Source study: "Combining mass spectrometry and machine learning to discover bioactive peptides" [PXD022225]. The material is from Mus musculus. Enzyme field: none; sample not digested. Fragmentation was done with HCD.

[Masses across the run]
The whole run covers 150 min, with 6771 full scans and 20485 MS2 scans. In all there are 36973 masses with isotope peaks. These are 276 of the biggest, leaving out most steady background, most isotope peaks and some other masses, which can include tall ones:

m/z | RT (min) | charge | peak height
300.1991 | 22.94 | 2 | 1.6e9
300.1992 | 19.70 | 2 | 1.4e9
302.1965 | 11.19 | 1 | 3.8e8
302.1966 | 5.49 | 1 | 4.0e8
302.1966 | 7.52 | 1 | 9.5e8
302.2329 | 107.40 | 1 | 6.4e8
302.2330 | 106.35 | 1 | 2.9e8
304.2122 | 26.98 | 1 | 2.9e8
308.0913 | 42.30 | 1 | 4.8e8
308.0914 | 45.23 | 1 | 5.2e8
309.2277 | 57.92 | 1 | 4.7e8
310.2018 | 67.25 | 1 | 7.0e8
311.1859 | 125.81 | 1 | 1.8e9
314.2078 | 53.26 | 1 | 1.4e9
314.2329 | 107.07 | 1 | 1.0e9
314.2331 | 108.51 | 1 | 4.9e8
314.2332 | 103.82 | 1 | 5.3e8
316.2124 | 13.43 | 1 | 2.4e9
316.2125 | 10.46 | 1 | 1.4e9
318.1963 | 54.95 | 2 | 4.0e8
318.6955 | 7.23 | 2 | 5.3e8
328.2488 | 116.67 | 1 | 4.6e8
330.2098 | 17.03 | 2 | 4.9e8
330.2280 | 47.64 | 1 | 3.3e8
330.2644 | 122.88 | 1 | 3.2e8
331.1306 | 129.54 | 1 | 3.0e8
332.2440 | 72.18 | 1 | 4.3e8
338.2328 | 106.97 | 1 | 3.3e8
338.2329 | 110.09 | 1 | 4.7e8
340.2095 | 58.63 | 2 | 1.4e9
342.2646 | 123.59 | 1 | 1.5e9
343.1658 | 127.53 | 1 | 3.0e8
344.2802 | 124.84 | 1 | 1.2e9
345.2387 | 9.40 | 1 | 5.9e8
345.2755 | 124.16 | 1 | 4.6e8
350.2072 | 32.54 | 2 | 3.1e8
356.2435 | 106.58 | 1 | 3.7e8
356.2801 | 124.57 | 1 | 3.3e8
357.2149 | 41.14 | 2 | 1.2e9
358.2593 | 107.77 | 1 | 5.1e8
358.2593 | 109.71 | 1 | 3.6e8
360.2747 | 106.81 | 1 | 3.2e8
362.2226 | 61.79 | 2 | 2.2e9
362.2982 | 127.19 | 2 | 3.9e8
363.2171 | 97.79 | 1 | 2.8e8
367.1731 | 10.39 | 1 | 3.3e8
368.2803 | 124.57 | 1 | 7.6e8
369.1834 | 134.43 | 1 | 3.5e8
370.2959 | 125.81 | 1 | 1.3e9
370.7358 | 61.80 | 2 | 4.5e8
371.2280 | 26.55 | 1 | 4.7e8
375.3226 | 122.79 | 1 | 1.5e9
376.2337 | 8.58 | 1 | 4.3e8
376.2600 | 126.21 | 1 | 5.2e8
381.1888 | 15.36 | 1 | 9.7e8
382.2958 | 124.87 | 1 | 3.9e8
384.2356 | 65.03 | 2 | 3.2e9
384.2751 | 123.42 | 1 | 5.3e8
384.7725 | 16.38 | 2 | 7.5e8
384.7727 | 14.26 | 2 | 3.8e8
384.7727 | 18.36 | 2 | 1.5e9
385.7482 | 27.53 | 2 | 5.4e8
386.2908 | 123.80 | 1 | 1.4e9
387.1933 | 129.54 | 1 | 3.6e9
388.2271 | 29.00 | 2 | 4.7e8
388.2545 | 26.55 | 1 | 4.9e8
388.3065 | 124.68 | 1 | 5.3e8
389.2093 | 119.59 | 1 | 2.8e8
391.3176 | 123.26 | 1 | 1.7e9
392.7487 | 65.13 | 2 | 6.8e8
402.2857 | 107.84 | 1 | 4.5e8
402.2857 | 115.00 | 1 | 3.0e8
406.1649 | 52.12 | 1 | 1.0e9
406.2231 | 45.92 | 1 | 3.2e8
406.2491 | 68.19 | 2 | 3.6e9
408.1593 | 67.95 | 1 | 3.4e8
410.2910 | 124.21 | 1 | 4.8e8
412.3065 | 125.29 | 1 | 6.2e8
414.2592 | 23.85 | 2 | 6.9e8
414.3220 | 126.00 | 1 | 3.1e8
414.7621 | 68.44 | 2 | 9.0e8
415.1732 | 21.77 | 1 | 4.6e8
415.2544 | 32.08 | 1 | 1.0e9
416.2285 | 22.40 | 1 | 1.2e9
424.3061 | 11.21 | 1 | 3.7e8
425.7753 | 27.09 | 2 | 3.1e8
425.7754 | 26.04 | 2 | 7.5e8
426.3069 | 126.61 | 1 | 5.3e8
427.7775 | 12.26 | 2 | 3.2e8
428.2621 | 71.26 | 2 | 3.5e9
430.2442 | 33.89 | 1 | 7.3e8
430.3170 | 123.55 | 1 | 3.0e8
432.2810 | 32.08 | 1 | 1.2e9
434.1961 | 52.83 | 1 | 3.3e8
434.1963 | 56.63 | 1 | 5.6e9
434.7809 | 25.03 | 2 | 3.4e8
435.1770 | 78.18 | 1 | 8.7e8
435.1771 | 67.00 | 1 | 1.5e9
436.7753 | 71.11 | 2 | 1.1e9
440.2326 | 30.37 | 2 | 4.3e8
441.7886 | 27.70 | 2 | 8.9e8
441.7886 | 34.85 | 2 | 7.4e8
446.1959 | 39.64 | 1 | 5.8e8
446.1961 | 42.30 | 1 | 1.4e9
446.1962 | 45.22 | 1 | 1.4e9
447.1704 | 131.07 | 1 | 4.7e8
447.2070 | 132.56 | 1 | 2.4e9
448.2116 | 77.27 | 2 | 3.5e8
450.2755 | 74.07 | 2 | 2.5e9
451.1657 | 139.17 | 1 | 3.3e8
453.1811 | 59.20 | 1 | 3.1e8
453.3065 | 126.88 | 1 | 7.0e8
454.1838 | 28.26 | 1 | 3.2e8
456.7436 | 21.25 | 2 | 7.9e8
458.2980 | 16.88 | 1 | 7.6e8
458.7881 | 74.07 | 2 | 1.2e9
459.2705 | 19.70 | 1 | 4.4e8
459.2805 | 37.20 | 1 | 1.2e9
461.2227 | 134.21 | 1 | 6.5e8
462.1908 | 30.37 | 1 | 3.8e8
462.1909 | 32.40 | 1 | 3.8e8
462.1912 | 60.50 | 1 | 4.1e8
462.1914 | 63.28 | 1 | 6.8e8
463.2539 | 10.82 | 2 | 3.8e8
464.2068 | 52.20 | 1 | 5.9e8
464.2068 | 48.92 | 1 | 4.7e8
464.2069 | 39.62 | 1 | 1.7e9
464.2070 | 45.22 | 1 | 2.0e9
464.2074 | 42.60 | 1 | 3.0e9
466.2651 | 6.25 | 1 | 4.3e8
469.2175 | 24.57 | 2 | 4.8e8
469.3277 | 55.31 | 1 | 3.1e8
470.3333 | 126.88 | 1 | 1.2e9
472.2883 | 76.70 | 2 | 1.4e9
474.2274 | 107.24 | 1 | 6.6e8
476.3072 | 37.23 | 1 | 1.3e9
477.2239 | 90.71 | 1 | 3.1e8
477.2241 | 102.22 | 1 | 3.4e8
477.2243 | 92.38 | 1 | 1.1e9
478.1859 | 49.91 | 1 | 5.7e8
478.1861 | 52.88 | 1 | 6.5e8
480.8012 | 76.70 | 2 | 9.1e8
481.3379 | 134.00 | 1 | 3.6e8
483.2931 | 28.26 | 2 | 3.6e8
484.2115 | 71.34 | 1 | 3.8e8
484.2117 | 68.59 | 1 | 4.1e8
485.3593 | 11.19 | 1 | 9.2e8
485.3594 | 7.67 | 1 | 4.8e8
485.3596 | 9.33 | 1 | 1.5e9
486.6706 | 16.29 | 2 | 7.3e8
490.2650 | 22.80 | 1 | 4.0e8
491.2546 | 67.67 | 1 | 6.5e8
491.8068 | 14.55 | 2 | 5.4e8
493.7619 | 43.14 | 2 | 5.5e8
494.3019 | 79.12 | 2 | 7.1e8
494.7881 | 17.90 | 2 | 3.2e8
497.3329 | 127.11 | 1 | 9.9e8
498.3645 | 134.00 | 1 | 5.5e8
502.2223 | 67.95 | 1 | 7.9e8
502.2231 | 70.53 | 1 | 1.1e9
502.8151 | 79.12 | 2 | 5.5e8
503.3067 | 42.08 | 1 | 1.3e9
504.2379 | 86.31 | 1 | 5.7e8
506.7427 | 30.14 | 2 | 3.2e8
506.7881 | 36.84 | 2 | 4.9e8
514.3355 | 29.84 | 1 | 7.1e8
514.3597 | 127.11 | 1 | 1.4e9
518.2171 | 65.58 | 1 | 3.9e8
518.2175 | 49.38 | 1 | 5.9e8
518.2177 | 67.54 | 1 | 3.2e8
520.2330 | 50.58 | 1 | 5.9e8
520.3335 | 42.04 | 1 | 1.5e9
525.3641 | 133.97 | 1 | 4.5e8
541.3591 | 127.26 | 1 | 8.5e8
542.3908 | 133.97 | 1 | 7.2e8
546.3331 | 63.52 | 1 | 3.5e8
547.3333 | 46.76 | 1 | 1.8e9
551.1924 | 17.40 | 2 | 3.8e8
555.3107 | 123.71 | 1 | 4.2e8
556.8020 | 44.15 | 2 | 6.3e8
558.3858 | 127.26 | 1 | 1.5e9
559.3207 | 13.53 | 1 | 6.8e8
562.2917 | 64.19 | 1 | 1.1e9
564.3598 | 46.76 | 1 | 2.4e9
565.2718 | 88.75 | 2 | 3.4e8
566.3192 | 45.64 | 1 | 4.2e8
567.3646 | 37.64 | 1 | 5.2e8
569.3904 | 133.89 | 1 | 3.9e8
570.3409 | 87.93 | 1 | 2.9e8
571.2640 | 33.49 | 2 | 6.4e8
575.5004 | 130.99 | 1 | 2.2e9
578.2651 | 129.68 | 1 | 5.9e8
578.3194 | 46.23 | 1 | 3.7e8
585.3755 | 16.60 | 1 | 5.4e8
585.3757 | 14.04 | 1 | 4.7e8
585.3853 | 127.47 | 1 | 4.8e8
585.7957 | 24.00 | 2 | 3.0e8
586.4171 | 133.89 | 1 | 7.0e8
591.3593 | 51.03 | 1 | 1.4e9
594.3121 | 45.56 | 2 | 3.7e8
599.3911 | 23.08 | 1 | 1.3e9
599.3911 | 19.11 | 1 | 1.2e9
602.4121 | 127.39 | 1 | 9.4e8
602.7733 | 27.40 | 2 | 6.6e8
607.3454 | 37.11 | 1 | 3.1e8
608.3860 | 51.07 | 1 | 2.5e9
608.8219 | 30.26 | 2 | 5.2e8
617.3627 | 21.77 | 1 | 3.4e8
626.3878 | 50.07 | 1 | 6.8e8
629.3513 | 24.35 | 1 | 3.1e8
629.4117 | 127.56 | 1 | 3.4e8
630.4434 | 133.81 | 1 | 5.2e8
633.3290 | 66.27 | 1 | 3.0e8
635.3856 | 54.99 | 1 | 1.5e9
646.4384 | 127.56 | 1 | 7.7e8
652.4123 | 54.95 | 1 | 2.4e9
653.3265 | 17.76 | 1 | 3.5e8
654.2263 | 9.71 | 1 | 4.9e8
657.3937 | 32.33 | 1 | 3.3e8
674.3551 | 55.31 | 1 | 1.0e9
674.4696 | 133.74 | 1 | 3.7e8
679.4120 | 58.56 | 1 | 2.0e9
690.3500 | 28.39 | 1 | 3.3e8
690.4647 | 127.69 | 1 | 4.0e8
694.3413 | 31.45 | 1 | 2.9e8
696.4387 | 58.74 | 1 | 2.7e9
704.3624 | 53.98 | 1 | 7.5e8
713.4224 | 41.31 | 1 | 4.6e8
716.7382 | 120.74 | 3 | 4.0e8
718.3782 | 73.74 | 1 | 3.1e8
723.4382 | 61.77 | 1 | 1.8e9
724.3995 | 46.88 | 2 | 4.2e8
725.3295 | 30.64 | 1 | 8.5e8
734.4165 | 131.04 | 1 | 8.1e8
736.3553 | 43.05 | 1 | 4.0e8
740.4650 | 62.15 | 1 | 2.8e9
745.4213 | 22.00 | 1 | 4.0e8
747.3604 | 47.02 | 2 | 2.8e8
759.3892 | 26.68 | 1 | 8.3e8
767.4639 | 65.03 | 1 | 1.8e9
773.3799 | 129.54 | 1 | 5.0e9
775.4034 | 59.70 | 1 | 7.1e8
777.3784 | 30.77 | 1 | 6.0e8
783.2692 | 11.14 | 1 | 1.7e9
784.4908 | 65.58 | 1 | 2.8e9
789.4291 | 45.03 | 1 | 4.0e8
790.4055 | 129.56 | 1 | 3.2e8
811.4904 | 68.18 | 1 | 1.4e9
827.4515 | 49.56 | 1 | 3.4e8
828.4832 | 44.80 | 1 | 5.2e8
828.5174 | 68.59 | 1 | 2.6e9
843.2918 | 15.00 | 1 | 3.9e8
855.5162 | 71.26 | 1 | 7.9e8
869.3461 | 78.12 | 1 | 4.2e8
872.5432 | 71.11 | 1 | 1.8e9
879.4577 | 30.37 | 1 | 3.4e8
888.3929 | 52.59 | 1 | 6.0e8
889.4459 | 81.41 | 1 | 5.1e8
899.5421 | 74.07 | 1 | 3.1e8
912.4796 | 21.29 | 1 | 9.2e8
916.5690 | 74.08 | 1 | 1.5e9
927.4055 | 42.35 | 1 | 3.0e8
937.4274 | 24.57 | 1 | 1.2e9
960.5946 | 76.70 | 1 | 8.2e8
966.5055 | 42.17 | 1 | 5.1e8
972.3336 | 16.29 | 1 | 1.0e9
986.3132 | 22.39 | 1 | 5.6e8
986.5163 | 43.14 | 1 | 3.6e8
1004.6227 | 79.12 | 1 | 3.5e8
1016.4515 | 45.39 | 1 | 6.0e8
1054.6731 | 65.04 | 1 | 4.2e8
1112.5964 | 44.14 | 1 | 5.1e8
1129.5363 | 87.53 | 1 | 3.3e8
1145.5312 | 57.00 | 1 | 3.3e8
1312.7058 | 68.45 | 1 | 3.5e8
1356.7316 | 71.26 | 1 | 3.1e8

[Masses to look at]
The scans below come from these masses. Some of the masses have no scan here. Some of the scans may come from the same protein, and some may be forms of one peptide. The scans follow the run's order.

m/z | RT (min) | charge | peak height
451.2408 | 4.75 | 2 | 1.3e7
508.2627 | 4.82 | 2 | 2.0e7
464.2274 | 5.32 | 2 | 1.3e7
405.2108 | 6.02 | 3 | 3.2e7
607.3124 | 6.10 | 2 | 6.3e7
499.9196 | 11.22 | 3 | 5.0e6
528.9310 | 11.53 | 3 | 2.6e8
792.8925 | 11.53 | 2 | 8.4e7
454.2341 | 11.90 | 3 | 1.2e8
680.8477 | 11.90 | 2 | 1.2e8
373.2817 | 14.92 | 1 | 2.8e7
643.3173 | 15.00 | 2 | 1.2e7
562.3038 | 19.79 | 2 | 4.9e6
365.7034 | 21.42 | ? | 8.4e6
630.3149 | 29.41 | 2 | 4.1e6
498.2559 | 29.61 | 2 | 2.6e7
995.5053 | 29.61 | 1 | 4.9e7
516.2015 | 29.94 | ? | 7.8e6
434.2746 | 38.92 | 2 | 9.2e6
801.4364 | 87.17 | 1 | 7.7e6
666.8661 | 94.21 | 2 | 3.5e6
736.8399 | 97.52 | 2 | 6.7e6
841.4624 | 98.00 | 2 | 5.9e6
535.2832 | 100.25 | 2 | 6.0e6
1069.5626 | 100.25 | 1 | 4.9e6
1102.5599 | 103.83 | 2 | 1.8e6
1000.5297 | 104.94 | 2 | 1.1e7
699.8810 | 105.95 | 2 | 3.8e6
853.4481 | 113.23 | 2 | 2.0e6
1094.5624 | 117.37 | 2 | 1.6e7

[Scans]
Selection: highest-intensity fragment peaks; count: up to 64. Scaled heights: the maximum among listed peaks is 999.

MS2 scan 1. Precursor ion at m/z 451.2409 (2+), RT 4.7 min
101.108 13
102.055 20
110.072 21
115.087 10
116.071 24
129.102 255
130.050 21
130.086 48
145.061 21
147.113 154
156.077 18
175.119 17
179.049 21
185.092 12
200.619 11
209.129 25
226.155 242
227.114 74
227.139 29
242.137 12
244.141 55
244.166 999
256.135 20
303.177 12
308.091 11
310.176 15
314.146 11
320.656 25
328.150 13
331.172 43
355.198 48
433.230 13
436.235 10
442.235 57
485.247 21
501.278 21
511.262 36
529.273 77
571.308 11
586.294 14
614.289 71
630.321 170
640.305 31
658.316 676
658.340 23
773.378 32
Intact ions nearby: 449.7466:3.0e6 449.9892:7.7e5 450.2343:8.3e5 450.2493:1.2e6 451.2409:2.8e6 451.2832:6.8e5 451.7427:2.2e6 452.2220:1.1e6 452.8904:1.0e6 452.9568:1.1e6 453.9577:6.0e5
Leading candidate: SRSPTEPK (99%)
From: Homogentisate 1,2-dioxygenase (Hgd, O09173)
Explained peaks: 101.11 -> immonium K; 102.06 -> immonium E; 129.10 -> y(1)-H2O; 130.09 -> y(1)-NH3; 147.11 -> y(1); 185.09 -> internal-SP; 226.16 -> y(2)-H2O; 227.11 -> b(2)-NH3; 227.14 -> y(2)-NH3; 244.14 -> b(2); 244.17 -> y(2); 256.14 -> b(5)-H2O++; 303.18 -> a(3); 314.15 -> b(3)-NH3; 320.66 -> b(6)-H2O++; 328.15 -> internal-PTE; 331.17 -> b(3); 355.20 -> y(3)-H2O; 442.24 -> precursor-H2O++; 501.28 -> a(5); 511.26 -> b(5)-H2O; 529.27 -> b(5); 571.31 -> y(5); 630.32 -> a(6); 640.31 -> b(6)-H2O; 658.32 -> b(6); 658.34 -> y(6)

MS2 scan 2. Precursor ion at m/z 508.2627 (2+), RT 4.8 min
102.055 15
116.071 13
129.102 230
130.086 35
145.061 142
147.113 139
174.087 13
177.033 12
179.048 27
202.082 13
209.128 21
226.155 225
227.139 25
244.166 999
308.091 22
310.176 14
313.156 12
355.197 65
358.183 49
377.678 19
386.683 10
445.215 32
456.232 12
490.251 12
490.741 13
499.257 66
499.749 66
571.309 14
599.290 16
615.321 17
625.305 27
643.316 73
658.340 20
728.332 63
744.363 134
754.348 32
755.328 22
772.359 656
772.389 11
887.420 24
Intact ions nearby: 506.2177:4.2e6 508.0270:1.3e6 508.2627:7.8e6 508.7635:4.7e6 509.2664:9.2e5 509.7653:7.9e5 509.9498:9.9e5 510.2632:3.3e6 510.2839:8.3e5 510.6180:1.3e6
Against scan 1, the neutral mass is about 114.04 Da heavier. Recurring here: scan 1's y(1), y(2), y(5) and y(6). Moved by the same mass: scan 1's b(2) to 358.18 (b(3) here), b(3) to 445.22 (b(4) here), b(5) to 643.32 (b(6) here), b(6) to 772.36 (b(7) here).
Leading candidate: NSRSPTEPK (99%)
From: Homogentisate 1,2-dioxygenase (Hgd, O09173)
Explained peaks: 102.06 -> immonium E; 129.10 -> y(1)-H2O; 130.09 -> y(1)-NH3; 147.11 -> y(1); 174.09 -> a(2); 202.08 -> b(2); 226.16 -> y(2)-H2O; 227.14 -> y(2)-NH3; 244.17 -> y(2); 313.16 -> b(6)-H2O++; 355.20 -> y(3)-H2O; 358.18 -> b(3); 377.68 -> b(7)-H2O++; 386.68 -> b(7)++; 445.22 -> b(4); 499.26 -> precursor-H2O++; 499.75 -> precursor-NH3++; 571.31 -> y(5); 615.32 -> a(6); 625.31 -> b(6)-H2O; 643.32 -> b(6); 658.34 -> y(6); 744.36 -> a(7); 754.35 -> b(7)-H2O; 755.33 -> b(7)-NH3; 772.36 -> b(7)

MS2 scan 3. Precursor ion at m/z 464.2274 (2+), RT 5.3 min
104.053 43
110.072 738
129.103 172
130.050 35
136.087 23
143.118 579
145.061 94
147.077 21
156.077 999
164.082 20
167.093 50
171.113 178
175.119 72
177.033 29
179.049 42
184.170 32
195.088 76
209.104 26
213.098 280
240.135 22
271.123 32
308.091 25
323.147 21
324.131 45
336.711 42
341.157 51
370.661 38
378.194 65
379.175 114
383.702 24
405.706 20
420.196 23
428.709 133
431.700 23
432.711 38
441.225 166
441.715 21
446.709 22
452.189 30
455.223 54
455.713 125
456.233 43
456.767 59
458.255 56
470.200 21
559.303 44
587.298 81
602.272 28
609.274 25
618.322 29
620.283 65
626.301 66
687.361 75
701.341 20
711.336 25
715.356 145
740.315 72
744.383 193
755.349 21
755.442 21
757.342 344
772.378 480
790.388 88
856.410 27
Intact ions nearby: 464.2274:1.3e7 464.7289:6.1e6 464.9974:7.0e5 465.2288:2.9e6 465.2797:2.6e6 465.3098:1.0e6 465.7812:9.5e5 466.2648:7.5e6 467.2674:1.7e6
Leading candidate: AVMREQGH (99%)
From: Cytochrome P450 2D11 (Cyp2d11, P24457) (or a close relative)
Explained peaks: 104.05 -> immonium M; 110.07 -> immonium H; 143.12 -> a(2); 156.08 -> y(1); 171.11 -> b(2); 195.09 -> y(2)-H2O; 213.10 -> y(2); 323.15 -> y(3)-H2O; 324.13 -> y(3)-NH3; 341.16 -> y(3); 370.66 -> y(6)-NH3++; 379.18 -> y(6)++; 420.20 -> y(7)-NH3++; 428.71 -> y(7)++; 441.23 -> b(4)-NH3; 452.19 -> y(4)-H2O; 455.22 -> precursor-H2O++; 455.71 -> precursor-NH3++; 458.26 -> b(4); 470.20 -> y(4); 559.30 -> a(5); 587.30 -> b(5); 609.27 -> y(5)-NH3; 626.30 -> y(5); 687.36 -> a(6); 715.36 -> b(6); 740.32 -> y(6)-NH3; 744.38 -> a(7); 755.35 -> b(7)-NH3; 757.34 -> y(6); 772.38 -> b(7); 856.41 -> y(7)

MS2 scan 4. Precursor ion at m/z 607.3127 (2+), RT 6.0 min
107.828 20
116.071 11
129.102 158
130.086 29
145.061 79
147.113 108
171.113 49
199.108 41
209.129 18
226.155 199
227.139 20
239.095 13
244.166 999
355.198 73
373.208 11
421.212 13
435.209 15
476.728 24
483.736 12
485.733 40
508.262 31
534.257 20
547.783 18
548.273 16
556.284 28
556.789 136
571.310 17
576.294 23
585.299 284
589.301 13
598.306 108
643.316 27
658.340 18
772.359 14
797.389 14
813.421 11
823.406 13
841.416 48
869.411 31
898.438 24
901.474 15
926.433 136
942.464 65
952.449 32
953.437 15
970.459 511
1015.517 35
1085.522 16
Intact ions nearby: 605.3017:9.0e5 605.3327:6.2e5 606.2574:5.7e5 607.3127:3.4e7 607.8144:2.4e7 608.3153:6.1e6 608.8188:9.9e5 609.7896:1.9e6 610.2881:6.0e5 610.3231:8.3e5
Relative to scan 2, this peptide measures about 198.10 Da heavier. Shared peaks include scan 2's y(1), y(2), y(5) and y(6). Shifted by that mass, divided by the ion's charge: scan 2's b(3) to 556.28 (b(5) here), b(4) to 643.32 (b(6) here), b(6) to 841.42 (b(8) here), b(7) to 970.46 (b(9) here), b(7)++ to 485.73 (b(9)++ here).
Leading candidate: TPNSRSPTEPK (99%)
From: Homogentisate 1,2-dioxygenase (Hgd, O09173)
Explained peaks: 129.10 -> y(1)-H2O; 130.09 -> y(1)-NH3; 147.11 -> y(1); 171.11 -> a(2); 199.11 -> b(2); 226.16 -> y(2)-H2O; 227.14 -> y(2)-NH3; 244.17 -> y(2); 355.20 -> y(3)-H2O; 373.21 -> y(3); 421.21 -> b(8)++; 476.73 -> b(9)-H2O++; 485.73 -> b(9)++; 508.26 -> y(9)++; 534.26 -> b(10)++; 547.78 -> y(10)-H2O++; 548.27 -> y(10)-NH3++; 556.28 -> b(5); 556.79 -> y(10)++; 571.31 -> y(5); 598.31 -> precursor-H2O++; 643.32 -> b(6); 658.34 -> y(6); 813.42 -> a(8); 823.41 -> b(8)-H2O; 841.42 -> b(8); 901.47 -> y(8); 942.46 -> a(9); 952.45 -> b(9)-H2O; 953.44 -> b(9)-NH3; 970.46 -> b(9); 1015.52 -> y(9)

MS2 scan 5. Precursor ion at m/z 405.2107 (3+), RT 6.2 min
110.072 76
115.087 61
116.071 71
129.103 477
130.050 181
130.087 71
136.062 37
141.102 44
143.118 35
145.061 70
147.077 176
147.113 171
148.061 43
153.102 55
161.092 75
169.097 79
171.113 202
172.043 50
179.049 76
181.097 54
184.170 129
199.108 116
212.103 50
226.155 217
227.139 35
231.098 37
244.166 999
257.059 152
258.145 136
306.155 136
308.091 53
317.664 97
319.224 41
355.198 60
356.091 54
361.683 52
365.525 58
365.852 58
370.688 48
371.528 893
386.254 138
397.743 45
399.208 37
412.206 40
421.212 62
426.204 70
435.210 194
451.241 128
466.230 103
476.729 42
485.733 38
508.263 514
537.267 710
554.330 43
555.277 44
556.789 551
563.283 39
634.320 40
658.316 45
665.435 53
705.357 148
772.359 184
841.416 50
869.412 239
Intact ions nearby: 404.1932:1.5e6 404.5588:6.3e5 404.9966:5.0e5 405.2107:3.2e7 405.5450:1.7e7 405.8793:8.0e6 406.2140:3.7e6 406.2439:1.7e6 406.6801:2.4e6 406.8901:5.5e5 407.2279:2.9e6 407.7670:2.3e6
Same neutral mass as scan 4, at another charge and at about the same time. Shared peaks include scan 4's b(2), b(8), b(8)++, b(9)++, y(1), y(2), y(9)++ and y(10)++.
Leading candidate: TPNSRSPTEPK (99%)
From: Homogentisate 1,2-dioxygenase (Hgd, O09173)
Explained peaks: 129.10 -> y(1)-H2O; 130.09 -> y(1)-NH3; 147.11 -> y(1); 171.11 -> a(2); 181.10 -> b(2)-H2O; 199.11 -> b(2); 226.16 -> y(2)-H2O; 227.14 -> y(2)-NH3; 244.17 -> y(2); 355.20 -> y(3)-H2O; 361.68 -> b(7)-H2O++; 370.69 -> b(7)++; 371.53 -> y(10)+++; 399.21 -> precursor-H2O+++; 412.21 -> b(8)-H2O++; 421.21 -> b(8)++; 451.24 -> y(8)++; 476.73 -> b(9)-H2O++; 485.73 -> b(9)++; 508.26 -> y(9)++; 556.79 -> y(10)++; 841.42 -> b(8)

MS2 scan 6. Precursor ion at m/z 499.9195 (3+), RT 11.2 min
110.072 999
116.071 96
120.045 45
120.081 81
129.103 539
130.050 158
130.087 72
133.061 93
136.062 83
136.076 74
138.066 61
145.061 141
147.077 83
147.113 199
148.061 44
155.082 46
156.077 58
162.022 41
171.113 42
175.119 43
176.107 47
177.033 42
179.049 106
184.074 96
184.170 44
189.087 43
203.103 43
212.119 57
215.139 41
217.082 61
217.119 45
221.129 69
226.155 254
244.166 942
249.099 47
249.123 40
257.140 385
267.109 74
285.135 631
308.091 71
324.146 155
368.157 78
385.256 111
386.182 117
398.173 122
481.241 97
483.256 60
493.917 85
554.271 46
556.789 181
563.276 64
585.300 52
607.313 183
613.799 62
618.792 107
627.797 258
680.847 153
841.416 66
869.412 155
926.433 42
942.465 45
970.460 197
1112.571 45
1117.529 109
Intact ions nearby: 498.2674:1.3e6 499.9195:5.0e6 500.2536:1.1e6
Against scan 4, this peptide measures about 284.13 Da heavier. Recurring here: that scan's y(1), y(2) and y(10)++. Moved by the same mass, divided by the ion's charge: scan 4's b(8)++ to 563.28 (b(10)++ here), b(9)++ to 627.80 (b(11)++ here).
Leading candidate: HFTPNSRSPTEPK (99%)
From: Homogentisate 1,2-dioxygenase (Hgd, O09173)
Explained peaks: 110.07 -> immonium H; 120.08 -> immonium F; 129.10 -> y(1)-H2O; 130.09 -> y(1)-NH3; 147.11 -> y(1); 221.13 -> internal-FT-CO; 226.16 -> y(2)-H2O; 244.17 -> y(2); 249.12 -> internal-FT; 257.14 -> a(2); 285.14 -> b(2); 386.18 -> b(3); 493.92 -> precursor-H2O+++; 556.79 -> y(10)++; 563.28 -> b(10)++; 607.31 -> y(11)++; 618.79 -> b(11)-H2O++; 627.80 -> b(11)++; 680.85 -> y(12)++; 1112.57 -> y(10)

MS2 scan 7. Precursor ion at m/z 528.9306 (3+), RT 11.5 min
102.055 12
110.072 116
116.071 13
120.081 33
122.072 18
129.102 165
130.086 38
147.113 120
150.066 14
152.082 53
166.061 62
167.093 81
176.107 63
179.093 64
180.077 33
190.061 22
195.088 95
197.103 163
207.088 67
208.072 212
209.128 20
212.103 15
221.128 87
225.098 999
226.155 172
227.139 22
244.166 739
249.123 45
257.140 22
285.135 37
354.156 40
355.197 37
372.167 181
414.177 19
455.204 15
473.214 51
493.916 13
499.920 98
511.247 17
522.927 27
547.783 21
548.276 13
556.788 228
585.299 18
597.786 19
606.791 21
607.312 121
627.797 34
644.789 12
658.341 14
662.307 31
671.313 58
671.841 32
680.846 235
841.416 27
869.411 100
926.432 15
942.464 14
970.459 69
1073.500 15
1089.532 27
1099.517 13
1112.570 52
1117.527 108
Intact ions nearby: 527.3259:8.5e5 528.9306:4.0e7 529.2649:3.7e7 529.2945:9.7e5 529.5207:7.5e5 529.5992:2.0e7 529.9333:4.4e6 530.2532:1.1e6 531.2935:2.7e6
Against scan 6, the neutral mass is about 87.03 Da heavier. Shared peaks include that scan's y(1), y(2), y(10), y(10)++, y(11)++ and y(12)++. Shifted by that mass, divided by the ion's charge: that scan's b(2) to 372.17 (b(3) here), b(3) to 473.21 (b(4) here), b(10)++ to 606.79 (b(11)++ here), b(11)++ to 671.31 (b(12)++ here).
Leading candidate: SHFTPNSRSPTEPK (99%)
From: Homogentisate 1,2-dioxygenase (Hgd, O09173)
Explained peaks: 102.06 -> immonium E; 110.07 -> immonium H; 120.08 -> immonium F; 129.10 -> y(1)-H2O; 130.09 -> y(1)-NH3; 147.11 -> y(1); 197.10 -> a(2); 207.09 -> b(2)-H2O; 212.10 -> internal-PN; 221.13 -> internal-FT-CO; 225.10 -> b(2); 226.16 -> y(2)-H2O; 227.14 -> y(2)-NH3; 244.17 -> y(2); 249.12 -> internal-FT; 257.14 -> internal-HF-CO; 285.14 -> internal-HF; 354.16 -> b(3)-H2O; 355.20 -> y(3)-H2O; 372.17 -> b(3); 455.20 -> b(4)-H2O; 473.21 -> b(4); 499.92 -> y(13)+++; 522.93 -> precursor-H2O+++; 547.78 -> y(10)-H2O++; 548.28 -> y(10)-NH3++; 556.79 -> y(10)++; 597.79 -> b(11)-H2O++; 606.79 -> b(11)++; 607.31 -> y(11)++; 658.34 -> y(6); 662.31 -> b(12)-H2O++; 671.31 -> b(12)++; 671.84 -> y(12)-H2O++; 680.85 -> y(12)++; 1112.57 -> y(10)

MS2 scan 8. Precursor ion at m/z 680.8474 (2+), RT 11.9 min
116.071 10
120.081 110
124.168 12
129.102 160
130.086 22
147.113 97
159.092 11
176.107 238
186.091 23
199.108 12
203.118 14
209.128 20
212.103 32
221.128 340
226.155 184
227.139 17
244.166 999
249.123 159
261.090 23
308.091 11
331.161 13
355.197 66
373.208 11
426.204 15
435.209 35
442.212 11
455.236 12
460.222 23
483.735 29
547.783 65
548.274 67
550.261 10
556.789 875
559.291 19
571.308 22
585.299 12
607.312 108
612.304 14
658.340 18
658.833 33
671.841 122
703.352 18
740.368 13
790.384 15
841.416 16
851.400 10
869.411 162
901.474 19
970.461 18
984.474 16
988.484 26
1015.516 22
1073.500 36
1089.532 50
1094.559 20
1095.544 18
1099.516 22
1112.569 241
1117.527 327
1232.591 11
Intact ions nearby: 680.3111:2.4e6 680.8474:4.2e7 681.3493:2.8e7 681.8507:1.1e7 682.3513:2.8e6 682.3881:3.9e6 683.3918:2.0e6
Compared with scan 6, the neutral mass is about 137.06 Da lighter. Shared peaks include scan 6's y(1), y(2), y(10), y(10)++ and y(11)++. Shifted by that mass: scan 6's b(3) to 249.12 (b(2) here).
Leading candidate: FTPNSRSPTEPK (99%)
From: Homogentisate 1,2-dioxygenase (Hgd, O09173)
Explained peaks: 120.08 -> immonium F; 129.10 -> y(1)-H2O; 130.09 -> y(1)-NH3; 147.11 -> y(1); 199.11 -> internal-TP; 212.10 -> internal-PN; 221.13 -> a(2); 226.16 -> y(2)-H2O; 227.14 -> y(2)-NH3; 244.17 -> y(2); 249.12 -> b(2); 355.20 -> y(3)-H2O; 373.21 -> y(3); 442.21 -> b(4)-H2O; 455.24 -> internal-PNSR; 460.22 -> b(4); 547.78 -> y(10)-H2O++; 548.27 -> y(10)-NH3++; 550.26 -> b(10)-H2O++; 556.79 -> y(10)++; 571.31 -> y(5); 607.31 -> y(11)++; 658.34 -> y(6); 671.84 -> precursor-H2O++; 703.35 -> b(6); 790.38 -> b(7); 901.47 -> y(8); 988.48 -> b(9); 1015.52 -> y(9); 1089.53 -> a(10); 1094.56 -> y(10)-H2O; 1095.54 -> y(10)-NH3; 1099.52 -> b(10)-H2O; 1112.57 -> y(10); 1117.53 -> b(10)

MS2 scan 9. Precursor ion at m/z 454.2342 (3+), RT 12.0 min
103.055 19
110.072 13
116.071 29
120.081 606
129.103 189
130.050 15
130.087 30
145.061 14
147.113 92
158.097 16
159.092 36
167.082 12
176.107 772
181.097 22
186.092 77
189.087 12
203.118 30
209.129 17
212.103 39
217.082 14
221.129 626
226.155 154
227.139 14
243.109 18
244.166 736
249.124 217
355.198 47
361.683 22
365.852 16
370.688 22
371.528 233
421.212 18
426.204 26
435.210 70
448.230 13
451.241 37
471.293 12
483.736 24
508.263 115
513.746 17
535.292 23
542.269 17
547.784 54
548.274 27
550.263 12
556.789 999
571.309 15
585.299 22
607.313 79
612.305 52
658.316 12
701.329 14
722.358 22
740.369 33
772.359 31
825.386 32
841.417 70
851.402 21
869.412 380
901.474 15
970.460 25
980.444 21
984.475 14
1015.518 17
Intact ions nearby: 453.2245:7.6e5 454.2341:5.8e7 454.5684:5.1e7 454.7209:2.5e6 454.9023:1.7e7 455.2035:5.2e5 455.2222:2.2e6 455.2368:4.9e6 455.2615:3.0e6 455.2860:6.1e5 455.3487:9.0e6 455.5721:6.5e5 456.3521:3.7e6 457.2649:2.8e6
The same neutral mass as scan 8, at another charge and at about the same time. Shared peaks include that scan's b(2), y(1), y(2), y(5), y(8), y(9), y(10)++ and y(11)++.
Leading candidate: FTPNSRSPTEPK (99%)
From: Homogentisate 1,2-dioxygenase (Hgd, O09173)
Explained peaks: 120.08 -> immonium F; 129.10 -> y(1)-H2O; 130.09 -> y(1)-NH3; 147.11 -> y(1); 212.10 -> internal-PN; 221.13 -> a(2); 226.16 -> y(2)-H2O; 227.14 -> y(2)-NH3; 244.17 -> y(2); 249.12 -> b(2); 355.20 -> y(3)-H2O; 371.53 -> y(10)+++; 448.23 -> precursor-H2O+++; 451.24 -> y(8)++; 508.26 -> y(9)++; 542.27 -> internal-PNSRS; 547.78 -> y(10)-H2O++; 548.27 -> y(10)-NH3++; 550.26 -> b(10)-H2O++; 556.79 -> y(10)++; 571.31 -> y(5); 607.31 -> y(11)++; 901.47 -> y(8); 1015.52 -> y(9)

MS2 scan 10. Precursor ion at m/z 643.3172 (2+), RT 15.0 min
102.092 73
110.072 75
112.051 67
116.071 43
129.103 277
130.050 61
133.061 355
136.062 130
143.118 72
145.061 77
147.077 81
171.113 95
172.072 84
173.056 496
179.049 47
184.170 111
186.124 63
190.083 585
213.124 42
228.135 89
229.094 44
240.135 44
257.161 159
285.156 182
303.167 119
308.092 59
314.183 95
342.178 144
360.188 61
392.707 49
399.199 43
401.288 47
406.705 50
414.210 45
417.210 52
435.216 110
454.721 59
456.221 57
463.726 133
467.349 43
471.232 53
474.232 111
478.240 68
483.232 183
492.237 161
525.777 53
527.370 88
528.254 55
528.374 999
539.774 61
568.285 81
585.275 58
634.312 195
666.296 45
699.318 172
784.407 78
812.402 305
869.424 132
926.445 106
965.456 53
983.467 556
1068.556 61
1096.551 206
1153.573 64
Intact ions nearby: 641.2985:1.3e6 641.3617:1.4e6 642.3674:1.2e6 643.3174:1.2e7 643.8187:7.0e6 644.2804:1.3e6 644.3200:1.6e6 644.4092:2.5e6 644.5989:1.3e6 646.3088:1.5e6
Leading candidate: KGGGGGGGGGGLGGGLGN (99%)
From: Calpain small subunit 1 (Capns1, O88456)
Explained peaks: 133.06 -> y(1); 143.12 -> internal-GL-CO; 171.11 -> internal-GL; 172.07 -> y(2)-H2O; 173.06 -> y(2)-NH3; 186.12 -> b(2); 190.08 -> y(2); 228.14 -> internal-GGL; 229.09 -> internal-GGGG; 285.16 -> y(3)-H2O; 303.17 -> y(3); 342.18 -> y(4)-H2O; 360.19 -> y(4); 406.71 -> b(12)++; 414.21 -> b(6); 417.21 -> y(5); 435.22 -> b(13)++; 454.72 -> b(14)-H2O++; 463.73 -> b(14)++; 471.23 -> b(7); 474.23 -> y(6); 483.23 -> b(15)-H2O++; 492.24 -> b(15)++; 528.25 -> b(8); 539.77 -> b(16)-H2O++; 568.29 -> b(17)-H2O++; 585.28 -> b(9); 634.31 -> precursor-H2O++; 699.32 -> b(11); 784.41 -> a(12); 812.40 -> b(12); 869.42 -> b(13); 926.45 -> b(14); 965.46 -> b(15)-H2O; 983.47 -> b(15); 1068.56 -> a(16); 1096.55 -> b(16); 1153.57 -> b(17)

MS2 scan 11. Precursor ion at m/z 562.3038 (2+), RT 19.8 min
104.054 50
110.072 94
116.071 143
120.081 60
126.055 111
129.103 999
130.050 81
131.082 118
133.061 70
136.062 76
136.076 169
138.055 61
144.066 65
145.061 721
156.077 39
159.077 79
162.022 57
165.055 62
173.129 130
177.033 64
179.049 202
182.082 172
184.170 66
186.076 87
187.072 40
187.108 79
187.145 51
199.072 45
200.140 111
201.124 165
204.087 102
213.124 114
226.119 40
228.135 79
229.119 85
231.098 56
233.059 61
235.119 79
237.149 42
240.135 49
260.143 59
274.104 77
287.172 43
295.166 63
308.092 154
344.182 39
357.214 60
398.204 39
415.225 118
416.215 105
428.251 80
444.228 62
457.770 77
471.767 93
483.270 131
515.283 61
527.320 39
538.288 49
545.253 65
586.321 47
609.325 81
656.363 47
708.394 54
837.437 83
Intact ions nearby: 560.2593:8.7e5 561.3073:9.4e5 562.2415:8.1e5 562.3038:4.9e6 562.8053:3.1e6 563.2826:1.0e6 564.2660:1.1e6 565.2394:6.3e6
Leading candidate: SAKEVAKDLY (99%)
From: Apolipoprotein C-II (Apoc2, Q05020)
Explained peaks: 131.08 -> a(2); 136.08 -> immonium Y; 159.08 -> b(2); 182.08 -> y(1); 287.17 -> b(3); 295.17 -> y(2); 357.21 -> internal-KEV; 398.20 -> b(4)-H2O; 415.23 -> b(8)++; 416.22 -> b(4); 428.25 -> internal-AKEV; 471.77 -> b(9)++; 483.27 -> y(8)++; 515.28 -> b(5); 538.29 -> y(4); 586.32 -> b(6); 609.33 -> y(5); 708.39 -> y(6); 837.44 -> y(7)

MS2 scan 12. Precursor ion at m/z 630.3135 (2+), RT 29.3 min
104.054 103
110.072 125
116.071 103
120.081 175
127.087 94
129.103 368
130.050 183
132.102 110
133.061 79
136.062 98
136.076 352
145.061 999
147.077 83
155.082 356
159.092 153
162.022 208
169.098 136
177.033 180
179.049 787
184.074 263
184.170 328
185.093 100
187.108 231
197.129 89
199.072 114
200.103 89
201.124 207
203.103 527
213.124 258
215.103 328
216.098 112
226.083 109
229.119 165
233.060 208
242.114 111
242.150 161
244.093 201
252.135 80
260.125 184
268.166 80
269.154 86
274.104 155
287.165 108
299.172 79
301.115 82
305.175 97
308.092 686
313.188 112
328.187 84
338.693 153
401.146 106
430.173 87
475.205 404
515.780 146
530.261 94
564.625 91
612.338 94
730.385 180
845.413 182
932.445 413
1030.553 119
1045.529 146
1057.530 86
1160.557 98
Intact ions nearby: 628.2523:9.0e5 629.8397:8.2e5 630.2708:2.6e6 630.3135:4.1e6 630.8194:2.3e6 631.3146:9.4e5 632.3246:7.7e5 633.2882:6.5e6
Leading candidate: VDLSDNRISGPS (99%)
From: Toll-like receptor 9 (Tlr9, Q9EQU3)
Explained peaks: 185.09 -> y(2)-H2O; 187.11 -> a(2); 203.10 -> y(2); 215.10 -> b(2); 242.11 -> y(3)-H2O; 260.13 -> y(3); 328.19 -> b(3); 730.39 -> y(7); 845.41 -> y(8); 932.45 -> y(9); 1045.53 -> y(10); 1057.53 -> b(10); 1160.56 -> y(11)

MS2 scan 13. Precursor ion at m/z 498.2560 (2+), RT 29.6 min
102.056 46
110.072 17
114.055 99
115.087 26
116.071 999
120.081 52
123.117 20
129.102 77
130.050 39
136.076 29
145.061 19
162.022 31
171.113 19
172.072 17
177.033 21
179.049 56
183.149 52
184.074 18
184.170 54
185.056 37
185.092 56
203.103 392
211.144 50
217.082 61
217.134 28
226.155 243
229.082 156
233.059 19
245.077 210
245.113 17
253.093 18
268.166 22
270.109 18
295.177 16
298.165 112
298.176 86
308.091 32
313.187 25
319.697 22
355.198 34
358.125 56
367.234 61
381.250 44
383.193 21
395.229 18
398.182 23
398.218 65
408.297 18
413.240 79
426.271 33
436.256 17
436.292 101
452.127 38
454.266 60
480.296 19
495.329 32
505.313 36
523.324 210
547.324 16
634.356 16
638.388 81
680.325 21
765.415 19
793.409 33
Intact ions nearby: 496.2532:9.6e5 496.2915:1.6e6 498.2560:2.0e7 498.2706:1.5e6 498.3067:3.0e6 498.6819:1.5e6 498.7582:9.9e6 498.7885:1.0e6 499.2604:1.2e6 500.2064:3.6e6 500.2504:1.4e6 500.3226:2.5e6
Leading candidate: (+42.01)-ADEPKPISP (99%)
From: Mitochondrial carnitine/acylcarnitine carrier protein (Slc25a20, Q9Z2Z6)
Explained peaks: 102.06 -> immonium E; 114.06 -> b(1); 116.07 -> y(1); 183.15 -> internal-PI-CO; 185.09 -> y(2)-H2O; 203.10 -> y(2); 211.14 -> internal-PI; 217.08 -> internal-DE-CO; 226.16 -> internal-PK; 229.08 -> b(2); 245.08 -> internal-DE; 298.18 -> y(3)-H2O; 319.70 -> y(6)++; 355.20 -> internal-EPK; 358.13 -> b(3); 395.23 -> y(4)-H2O; 413.24 -> y(4); 426.27 -> internal-KPIS; 436.29 -> internal-PKPI; 523.32 -> y(5)-H2O; 638.39 -> y(6); 680.33 -> b(6); 765.42 -> a(7); 793.41 -> b(7)

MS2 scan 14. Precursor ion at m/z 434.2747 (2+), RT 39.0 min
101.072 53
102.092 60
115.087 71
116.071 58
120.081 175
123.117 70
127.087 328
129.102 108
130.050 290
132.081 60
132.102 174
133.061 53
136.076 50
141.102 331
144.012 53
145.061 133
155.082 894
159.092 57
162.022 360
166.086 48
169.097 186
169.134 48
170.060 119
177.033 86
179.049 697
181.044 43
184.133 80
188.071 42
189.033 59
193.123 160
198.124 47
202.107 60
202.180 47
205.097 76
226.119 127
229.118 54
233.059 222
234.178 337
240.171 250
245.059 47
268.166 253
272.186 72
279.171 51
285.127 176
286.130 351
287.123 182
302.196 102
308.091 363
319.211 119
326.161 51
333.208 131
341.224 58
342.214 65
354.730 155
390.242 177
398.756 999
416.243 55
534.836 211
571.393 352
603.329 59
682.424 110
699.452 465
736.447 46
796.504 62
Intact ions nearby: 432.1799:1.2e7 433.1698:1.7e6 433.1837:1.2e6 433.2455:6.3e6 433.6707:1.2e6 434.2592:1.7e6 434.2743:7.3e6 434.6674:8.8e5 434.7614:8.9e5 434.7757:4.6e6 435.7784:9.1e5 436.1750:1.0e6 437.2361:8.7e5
Leading candidate: APQGRLLI (70%)
Explained peaks: 101.07 -> immonium Q; 132.10 -> y(1); 141.10 -> a(2); 169.10 -> b(2); 390.24 -> y(7)-NH3++; 398.76 -> y(7)++; 571.39 -> y(5); 682.42 -> y(6)-NH3; 699.45 -> y(6); 736.45 -> b(7); 796.50 -> y(7)

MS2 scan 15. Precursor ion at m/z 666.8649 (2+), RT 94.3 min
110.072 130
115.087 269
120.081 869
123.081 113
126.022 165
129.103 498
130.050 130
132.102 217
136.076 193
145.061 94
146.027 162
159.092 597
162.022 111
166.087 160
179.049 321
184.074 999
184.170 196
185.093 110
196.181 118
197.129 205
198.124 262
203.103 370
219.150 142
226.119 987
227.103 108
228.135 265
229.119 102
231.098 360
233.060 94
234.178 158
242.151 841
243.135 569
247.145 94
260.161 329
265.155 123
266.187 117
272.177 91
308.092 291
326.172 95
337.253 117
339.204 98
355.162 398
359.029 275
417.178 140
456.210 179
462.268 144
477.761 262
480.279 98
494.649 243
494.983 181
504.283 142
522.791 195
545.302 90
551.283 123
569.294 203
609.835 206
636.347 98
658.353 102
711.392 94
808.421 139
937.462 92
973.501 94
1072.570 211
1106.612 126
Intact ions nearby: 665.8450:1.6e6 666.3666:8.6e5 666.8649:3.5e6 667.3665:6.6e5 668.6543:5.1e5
Leading candidate: no confident match

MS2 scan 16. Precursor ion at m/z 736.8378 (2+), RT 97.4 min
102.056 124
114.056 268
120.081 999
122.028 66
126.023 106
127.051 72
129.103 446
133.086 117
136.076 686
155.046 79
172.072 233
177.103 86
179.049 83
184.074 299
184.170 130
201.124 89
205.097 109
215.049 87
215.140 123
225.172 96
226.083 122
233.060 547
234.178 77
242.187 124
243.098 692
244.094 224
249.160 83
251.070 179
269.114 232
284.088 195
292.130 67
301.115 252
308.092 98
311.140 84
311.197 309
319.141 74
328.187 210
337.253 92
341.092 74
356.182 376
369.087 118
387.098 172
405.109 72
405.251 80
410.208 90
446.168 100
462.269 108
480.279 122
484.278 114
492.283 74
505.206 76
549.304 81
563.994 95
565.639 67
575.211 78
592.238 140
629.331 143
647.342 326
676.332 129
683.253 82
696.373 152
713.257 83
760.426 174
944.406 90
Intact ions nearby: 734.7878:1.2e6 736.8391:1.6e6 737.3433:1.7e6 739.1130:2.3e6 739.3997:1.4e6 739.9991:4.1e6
Leading candidate: (+42.01)-AELKYISGFGNEC (99%)
From: Homogentisate 1,2-dioxygenase (Hgd, O09173)
Explained peaks: 102.06 -> immonium E; 114.06 -> b(1); 120.08 -> immonium F; 122.03 -> y(1); 136.08 -> immonium Y; 172.07 -> internal-GN; 177.10 -> internal-GF-CO; 201.12 -> internal-IS; 205.10 -> internal-GF; 226.08 -> internal-NE-H2O; 233.06 -> y(2)-H2O; 242.19 -> internal-LK; 243.10 -> b(2); 244.09 -> internal-NE; 251.07 -> y(2); 292.13 -> internal-SGF; 301.12 -> internal-GNE; 319.14 -> internal-FGN; 328.19 -> a(3); 356.18 -> b(3); 405.11 -> y(4)-NH3; 405.25 -> internal-LKY; 484.28 -> b(4); 492.28 -> internal-KYIS; 629.33 -> b(5)-H2O; 647.34 -> b(5); 676.33 -> b(12)++; 713.26 -> y(7); 760.43 -> b(6)

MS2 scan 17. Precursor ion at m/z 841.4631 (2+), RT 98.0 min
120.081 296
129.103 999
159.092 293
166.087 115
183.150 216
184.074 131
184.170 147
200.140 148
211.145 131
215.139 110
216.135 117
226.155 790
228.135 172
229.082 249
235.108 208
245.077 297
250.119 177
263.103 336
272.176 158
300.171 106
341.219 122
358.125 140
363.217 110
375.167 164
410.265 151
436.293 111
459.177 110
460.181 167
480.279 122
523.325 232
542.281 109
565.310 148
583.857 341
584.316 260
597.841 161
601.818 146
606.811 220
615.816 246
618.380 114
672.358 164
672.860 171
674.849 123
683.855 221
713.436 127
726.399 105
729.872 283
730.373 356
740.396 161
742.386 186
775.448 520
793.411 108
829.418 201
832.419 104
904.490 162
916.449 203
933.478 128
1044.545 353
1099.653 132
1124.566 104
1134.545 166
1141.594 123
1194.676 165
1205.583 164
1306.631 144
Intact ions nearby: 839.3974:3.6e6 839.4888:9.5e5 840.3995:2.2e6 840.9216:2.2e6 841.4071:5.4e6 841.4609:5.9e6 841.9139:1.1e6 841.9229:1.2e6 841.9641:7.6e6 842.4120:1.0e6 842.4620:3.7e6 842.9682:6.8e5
Relative to scan 13, the neutral mass is about 686.41 Da heavier. Recurring here: that scan's b(2), b(3) and b(7). Moved by the same mass: scan 13's y(4) to 1099.65 (y(10) here).
Leading candidate: (+42.01)-ADEPKPISPFKNLLA (90%)
From: Mitochondrial carnitine/acylcarnitine carrier protein (Slc25a20, Q9Z2Z6)
Explained peaks: 120.08 -> immonium F; 229.08 -> b(2); 358.13 -> b(3); 674.85 -> b(12)-H2O++; 683.86 -> b(12)++; 740.40 -> b(13)++; 793.41 -> b(7); 1099.65 -> y(10); 1124.57 -> b(10)
Probably mixed in: FDITADDEPLGRVSF [z=2] - 166.09 -> y(1); 263.10 -> b(2); 565.31 -> y(5); 775.45 -> y(7); 904.49 -> y(8); 1134.55 -> y(10); 1205.58 -> y(11); 1306.63 -> y(12)

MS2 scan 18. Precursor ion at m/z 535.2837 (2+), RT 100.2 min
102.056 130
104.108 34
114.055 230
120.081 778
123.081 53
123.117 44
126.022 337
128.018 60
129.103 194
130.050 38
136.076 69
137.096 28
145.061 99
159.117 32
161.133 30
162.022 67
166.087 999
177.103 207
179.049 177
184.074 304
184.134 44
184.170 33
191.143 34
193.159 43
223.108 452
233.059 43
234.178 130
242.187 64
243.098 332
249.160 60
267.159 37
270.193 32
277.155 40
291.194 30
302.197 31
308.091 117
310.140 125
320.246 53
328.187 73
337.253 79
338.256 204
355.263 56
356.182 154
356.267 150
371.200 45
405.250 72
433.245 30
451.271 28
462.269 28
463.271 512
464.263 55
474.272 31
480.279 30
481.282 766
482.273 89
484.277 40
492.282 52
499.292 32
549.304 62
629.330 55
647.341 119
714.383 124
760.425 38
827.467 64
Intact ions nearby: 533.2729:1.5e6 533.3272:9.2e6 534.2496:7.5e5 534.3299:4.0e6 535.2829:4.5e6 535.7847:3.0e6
Against scan 16, this peptide measures about 403.11 Da lighter. Shared peaks include scan 16's b(1), b(2), b(3), b(4), b(5) and b(6). Shifted by that mass: scan 16's y(7) to 310.14 (y(3) here).
Leading candidate: (+42.01)-AELKYISGF (99%)
From: Homogentisate 1,2-dioxygenase (Hgd, O09173)
Explained peaks: 102.06 -> immonium E; 114.06 -> b(1); 120.08 -> immonium F; 136.08 -> immonium Y; 145.06 -> internal-SG; 166.09 -> y(1); 223.11 -> y(2); 242.19 -> internal-LK; 243.10 -> b(2); 249.16 -> internal-YI-CO; 277.16 -> internal-YI; 310.14 -> y(3); 328.19 -> a(3); 356.18 -> b(3); 405.25 -> internal-LKY; 484.28 -> b(4); 492.28 -> internal-KYIS; 629.33 -> b(5)-H2O; 647.34 -> b(5); 714.38 -> y(6); 760.43 -> b(6); 827.47 -> y(7)

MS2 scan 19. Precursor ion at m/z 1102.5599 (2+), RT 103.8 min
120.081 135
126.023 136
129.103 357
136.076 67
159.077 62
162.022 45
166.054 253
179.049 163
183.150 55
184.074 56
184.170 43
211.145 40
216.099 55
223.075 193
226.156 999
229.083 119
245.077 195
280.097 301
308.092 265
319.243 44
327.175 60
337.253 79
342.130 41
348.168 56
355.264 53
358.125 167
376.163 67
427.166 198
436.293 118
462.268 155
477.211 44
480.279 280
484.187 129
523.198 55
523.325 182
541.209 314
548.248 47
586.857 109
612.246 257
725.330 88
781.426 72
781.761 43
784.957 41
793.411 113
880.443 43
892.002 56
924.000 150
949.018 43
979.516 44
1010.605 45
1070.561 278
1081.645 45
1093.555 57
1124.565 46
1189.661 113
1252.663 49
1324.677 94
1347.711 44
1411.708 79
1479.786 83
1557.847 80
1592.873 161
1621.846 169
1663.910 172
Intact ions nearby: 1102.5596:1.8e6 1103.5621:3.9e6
Relative to scan 17, this peptide measures about 522.19 Da heavier. Shared peaks include scan 17's b(2), b(3), b(7) and b(10). Moved by the same mass: that scan's y(10) to 1621.85 (y(16) here).
Leading candidate: (+42.01)-ADEPKPISPFKNLLAGGFGGM(+15.99) (99%)
From: Mitochondrial carnitine/acylcarnitine carrier protein (Slc25a20, Q9Z2Z6)
Explained peaks: 120.08 -> immonium F; 159.08 -> y(2)-CH4SO; 166.05 -> y(1); 183.15 -> internal-PI-CO; 211.15 -> internal-PI; 216.10 -> y(3)-CH4SO; 223.08 -> y(2); 226.16 -> internal-PK; 229.08 -> b(2); 245.08 -> internal-DE; 280.10 -> y(3); 342.13 -> internal-DEP; 358.13 -> b(3); 427.17 -> y(4); 436.29 -> internal-PKPI; 477.21 -> y(6)-CH4SO; 484.19 -> y(5); 523.33 -> internal-PKPIS; 541.21 -> y(6); 548.25 -> y(7)-CH4SO; 612.25 -> y(7); 725.33 -> y(8); 793.41 -> b(7); 880.44 -> b(8); 892.00 -> y(18)-CH4SO++; 924.00 -> y(18)++; 979.52 -> y(19)-H2O++; 1070.56 -> precursor-CH4SO++; 1093.56 -> precursor-H2O++; 1124.57 -> b(10); 1252.66 -> b(11); 1324.68 -> y(13); 1347.71 -> y(14)-CH4SO; 1411.71 -> y(14); 1479.79 -> b(13); 1557.85 -> y(16)-CH4SO; 1592.87 -> b(14); 1621.85 -> y(16); 1663.91 -> b(15)

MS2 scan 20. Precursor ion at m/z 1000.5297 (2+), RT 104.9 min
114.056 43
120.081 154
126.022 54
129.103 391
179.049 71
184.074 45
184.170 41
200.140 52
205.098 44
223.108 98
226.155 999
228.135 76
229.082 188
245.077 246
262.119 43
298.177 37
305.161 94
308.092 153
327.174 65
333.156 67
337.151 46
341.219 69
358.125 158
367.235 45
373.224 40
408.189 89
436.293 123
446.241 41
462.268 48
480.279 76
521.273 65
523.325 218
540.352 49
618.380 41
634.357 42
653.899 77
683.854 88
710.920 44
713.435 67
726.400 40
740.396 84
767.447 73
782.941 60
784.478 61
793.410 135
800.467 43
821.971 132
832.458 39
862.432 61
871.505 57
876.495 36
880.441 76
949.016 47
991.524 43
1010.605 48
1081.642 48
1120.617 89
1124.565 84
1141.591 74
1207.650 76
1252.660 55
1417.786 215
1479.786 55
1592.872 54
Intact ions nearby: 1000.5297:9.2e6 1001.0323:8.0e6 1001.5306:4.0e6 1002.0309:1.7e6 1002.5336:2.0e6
Against scan 17, this peptide measures about 318.13 Da heavier. Recurring here: that scan's b(2), b(3), b(7), b(10), b(12)++ and b(13)++. Shifted by that mass: scan 17's y(10) to 1417.79 (y(14) here).
Leading candidate: (+42.01)-ADEPKPISPFKNLLAGGFG (99%)
From: Mitochondrial carnitine/acylcarnitine carrier protein (Slc25a20, Q9Z2Z6)
Explained peaks: 114.06 -> b(1); 120.08 -> immonium F; 205.10 -> y(2)-H2O; 223.11 -> y(2); 229.08 -> b(2); 262.12 -> y(3)-H2O; 298.18 -> internal-PIS; 333.16 -> internal-AGGF; 337.15 -> y(4); 341.22 -> internal-NLL; 358.13 -> b(3); 373.22 -> internal-PFK; 408.19 -> y(5); 436.29 -> internal-PKPI; 521.27 -> y(6); 523.33 -> internal-PKPIS; 634.36 -> y(7); 683.85 -> b(12)++; 713.44 -> internal-PFKNLL; 740.40 -> b(13)++; 793.41 -> b(7); 821.97 -> y(16)++; 832.46 -> b(15)++; 862.43 -> b(8)-H2O; 876.50 -> y(9); 880.44 -> b(8); 991.52 -> precursor-H2O++; 1120.62 -> y(11); 1124.57 -> b(10); 1207.65 -> y(12); 1252.66 -> b(11); 1417.79 -> y(14); 1479.79 -> b(13); 1592.87 -> b(14)

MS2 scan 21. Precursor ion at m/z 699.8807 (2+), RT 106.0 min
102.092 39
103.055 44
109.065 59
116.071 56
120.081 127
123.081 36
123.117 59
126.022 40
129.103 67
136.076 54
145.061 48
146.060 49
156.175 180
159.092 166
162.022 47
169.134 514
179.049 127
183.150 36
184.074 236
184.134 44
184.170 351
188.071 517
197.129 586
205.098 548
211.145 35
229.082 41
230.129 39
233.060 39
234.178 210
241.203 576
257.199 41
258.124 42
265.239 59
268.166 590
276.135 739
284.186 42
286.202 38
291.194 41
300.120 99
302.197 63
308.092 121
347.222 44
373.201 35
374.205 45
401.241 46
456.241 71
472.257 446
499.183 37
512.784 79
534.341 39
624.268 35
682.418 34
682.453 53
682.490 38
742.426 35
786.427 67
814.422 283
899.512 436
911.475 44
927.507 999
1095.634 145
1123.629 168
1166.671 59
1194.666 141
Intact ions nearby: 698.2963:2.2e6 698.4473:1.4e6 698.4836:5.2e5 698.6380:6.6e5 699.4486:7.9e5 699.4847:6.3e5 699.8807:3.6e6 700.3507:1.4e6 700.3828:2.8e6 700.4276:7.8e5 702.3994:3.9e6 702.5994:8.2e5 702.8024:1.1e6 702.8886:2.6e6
Leading candidate: ANPRDFLIPVAW (90%)
From: Homogentisate 1,2-dioxygenase (Hgd, O09173)
Explained peaks: 120.08 -> immonium F; 159.09 -> immonium W; 205.10 -> y(1); 258.12 -> y(2)-H2O; 268.17 -> internal-PVA; 276.14 -> y(2); 472.26 -> y(4); 512.78 -> b(9)++; 742.43 -> internal-PRDFLI; 786.43 -> a(7); 814.42 -> b(7); 899.51 -> a(8); 927.51 -> b(8); 1095.63 -> a(10); 1123.63 -> b(10); 1166.67 -> a(11); 1194.67 -> b(11)

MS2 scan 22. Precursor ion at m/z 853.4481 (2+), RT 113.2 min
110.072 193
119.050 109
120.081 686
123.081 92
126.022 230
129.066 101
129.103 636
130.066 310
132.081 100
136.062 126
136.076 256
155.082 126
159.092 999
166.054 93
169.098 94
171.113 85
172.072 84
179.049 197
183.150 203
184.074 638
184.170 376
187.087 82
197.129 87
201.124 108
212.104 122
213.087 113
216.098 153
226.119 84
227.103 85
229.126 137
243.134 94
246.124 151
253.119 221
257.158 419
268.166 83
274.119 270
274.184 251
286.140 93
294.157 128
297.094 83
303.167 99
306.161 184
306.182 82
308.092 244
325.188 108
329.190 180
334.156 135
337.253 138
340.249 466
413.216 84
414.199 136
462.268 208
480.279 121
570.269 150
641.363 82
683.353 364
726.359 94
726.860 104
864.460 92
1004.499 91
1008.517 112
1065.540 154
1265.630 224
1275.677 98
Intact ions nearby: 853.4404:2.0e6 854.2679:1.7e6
Leading candidate: GVHFELPDLGPIGANGL (90%)
From: Homogentisate 1,2-dioxygenase (Hgd, O09173)
Explained peaks: 110.07 -> immonium H; 120.08 -> immonium F; 129.10 -> a(2); 171.11 -> y(2)-H2O; 268.17 -> internal-LGP; 286.14 -> y(3)-NH3; 294.16 -> b(3); 303.17 -> y(3); 325.19 -> internal-GPIG; 414.20 -> y(5)-NH3; 570.27 -> b(5); 641.36 -> y(7); 683.35 -> b(6); 1008.52 -> b(9); 1065.54 -> b(10); 1275.68 -> b(12)

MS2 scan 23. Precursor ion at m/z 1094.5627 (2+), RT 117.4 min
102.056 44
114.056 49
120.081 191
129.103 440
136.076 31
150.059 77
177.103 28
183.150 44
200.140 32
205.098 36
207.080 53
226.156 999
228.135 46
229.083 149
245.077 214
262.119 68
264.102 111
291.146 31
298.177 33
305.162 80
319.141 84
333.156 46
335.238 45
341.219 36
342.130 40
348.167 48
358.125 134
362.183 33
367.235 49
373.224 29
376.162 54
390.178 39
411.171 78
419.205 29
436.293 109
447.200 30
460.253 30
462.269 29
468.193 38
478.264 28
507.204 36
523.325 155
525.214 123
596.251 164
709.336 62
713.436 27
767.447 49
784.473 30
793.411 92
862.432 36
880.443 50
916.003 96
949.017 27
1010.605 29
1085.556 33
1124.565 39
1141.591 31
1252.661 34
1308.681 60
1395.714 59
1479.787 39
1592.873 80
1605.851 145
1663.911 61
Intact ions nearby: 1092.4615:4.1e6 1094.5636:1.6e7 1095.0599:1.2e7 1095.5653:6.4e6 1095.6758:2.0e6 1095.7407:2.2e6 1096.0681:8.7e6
Compared with scan 19, the neutral mass is about 15.99 Da lighter. Shared peaks include that scan's b(3), b(7), b(8), b(10), b(11), b(13), b(14) and b(15). Moved by the same mass: scan 19's y(1) to 150.06, y(2) to 207.08, y(3) to 264.10, y(4) to 411.17, y(5) to 468.19.
Leading candidate: (+42.01)-ADEPKPISPFKNLLAGGFGGM (99%)
From: Mitochondrial carnitine/acylcarnitine carrier protein (Slc25a20, Q9Z2Z6)
Explained peaks: 102.06 -> immonium E; 114.06 -> b(1); 120.08 -> immonium F; 150.06 -> y(1); 207.08 -> y(2); 229.08 -> b(2); 262.12 -> internal-GGF; 264.10 -> y(3); 298.18 -> internal-PIS; 319.14 -> internal-GGFG; 333.16 -> internal-AGGF; 341.22 -> internal-NLL; 342.13 -> internal-DEP; 358.13 -> b(3); 373.22 -> internal-PFK; 411.17 -> y(4); 436.29 -> internal-PKPI; 460.25 -> internal-SPFK; 468.19 -> y(5); 523.33 -> internal-PKPIS; 525.21 -> y(6); 596.25 -> y(7); 709.34 -> y(8); 713.44 -> internal-PFKNLL; 793.41 -> b(7); 862.43 -> b(8)-H2O; 880.44 -> b(8); 916.00 -> y(18)++; 1085.56 -> precursor-H2O++; 1124.57 -> b(10); 1252.66 -> b(11); 1308.68 -> y(13); 1395.71 -> y(14); 1479.79 -> b(13); 1592.87 -> b(14); 1605.85 -> y(16); 1663.91 -> b(15)

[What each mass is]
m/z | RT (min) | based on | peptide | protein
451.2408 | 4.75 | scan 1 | SRSPTEPK | Hgd
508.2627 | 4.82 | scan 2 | NSRSPTEPK | Hgd
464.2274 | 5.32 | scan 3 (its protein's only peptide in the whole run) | AVMREQGH | Cyp2d11 (or a close relative) (rests on one peptide)
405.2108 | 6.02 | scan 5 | TPNSRSPTEPK | Hgd
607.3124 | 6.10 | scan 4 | TPNSRSPTEPK | Hgd
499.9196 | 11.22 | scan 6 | HFTPNSRSPTEPK | Hgd
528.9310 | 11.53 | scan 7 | SHFTPNSRSPTEPK | Hgd
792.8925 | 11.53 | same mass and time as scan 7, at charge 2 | SHFTPNSRSPTEPK | Hgd
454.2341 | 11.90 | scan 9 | FTPNSRSPTEPK | Hgd
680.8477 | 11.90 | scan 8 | FTPNSRSPTEPK | Hgd
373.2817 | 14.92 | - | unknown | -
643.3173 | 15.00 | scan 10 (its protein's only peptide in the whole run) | KGGGGGGGGGGLGGGLGN | Capns1 (rests on one peptide)
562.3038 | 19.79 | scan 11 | SAKEVAKDLY | Apoc2
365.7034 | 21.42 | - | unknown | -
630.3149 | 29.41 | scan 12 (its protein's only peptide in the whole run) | VDLSDNRISGPS | Tlr9 (rests on one peptide)
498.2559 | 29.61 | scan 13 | (+42.01)-ADEPKPISP | Slc25a20
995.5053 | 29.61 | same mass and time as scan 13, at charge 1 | (+42.01)-ADEPKPISP | Slc25a20
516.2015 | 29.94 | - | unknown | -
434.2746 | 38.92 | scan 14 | APQGRLLI (uncertain) | -
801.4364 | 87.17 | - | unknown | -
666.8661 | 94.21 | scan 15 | unknown | -
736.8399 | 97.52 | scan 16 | (+42.01)-AELKYISGFGNEC | Hgd
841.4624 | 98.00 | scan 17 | (+42.01)-ADEPKPISPFKNLLA | Slc25a20
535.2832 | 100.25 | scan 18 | (+42.01)-AELKYISGF | Hgd
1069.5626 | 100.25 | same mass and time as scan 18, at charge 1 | (+42.01)-AELKYISGF | Hgd
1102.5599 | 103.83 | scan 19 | (+42.01)-ADEPKPISPFKNLLAGGFGGM(+15.99) | Slc25a20
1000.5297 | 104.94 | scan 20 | (+42.01)-ADEPKPISPFKNLLAGGFG | Slc25a20
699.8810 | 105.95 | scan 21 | ANPRDFLIPVAW | Hgd
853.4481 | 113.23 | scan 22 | GVHFELPDLGPIGANGL | Hgd
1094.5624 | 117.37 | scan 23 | (+42.01)-ADEPKPISPFKNLLAGGFGGM | Slc25a20

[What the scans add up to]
- Scans 1, 2, 4, 5, 6, 7, 8, 9, 16, 18, 21 and 22: 10 peptides of Homogentisate 1,2-dioxygenase (Hgd, O09173). These scans cover residues 2-14, 205-233 and 432-445 of its 445 residues.
- Scans 13, 17, 19, 20 and 23: 4 peptides of Mitochondrial carnitine/acylcarnitine carrier protein (Slc25a20, Q9Z2Z6). These scans cover residues 2-22 of its 301 residues.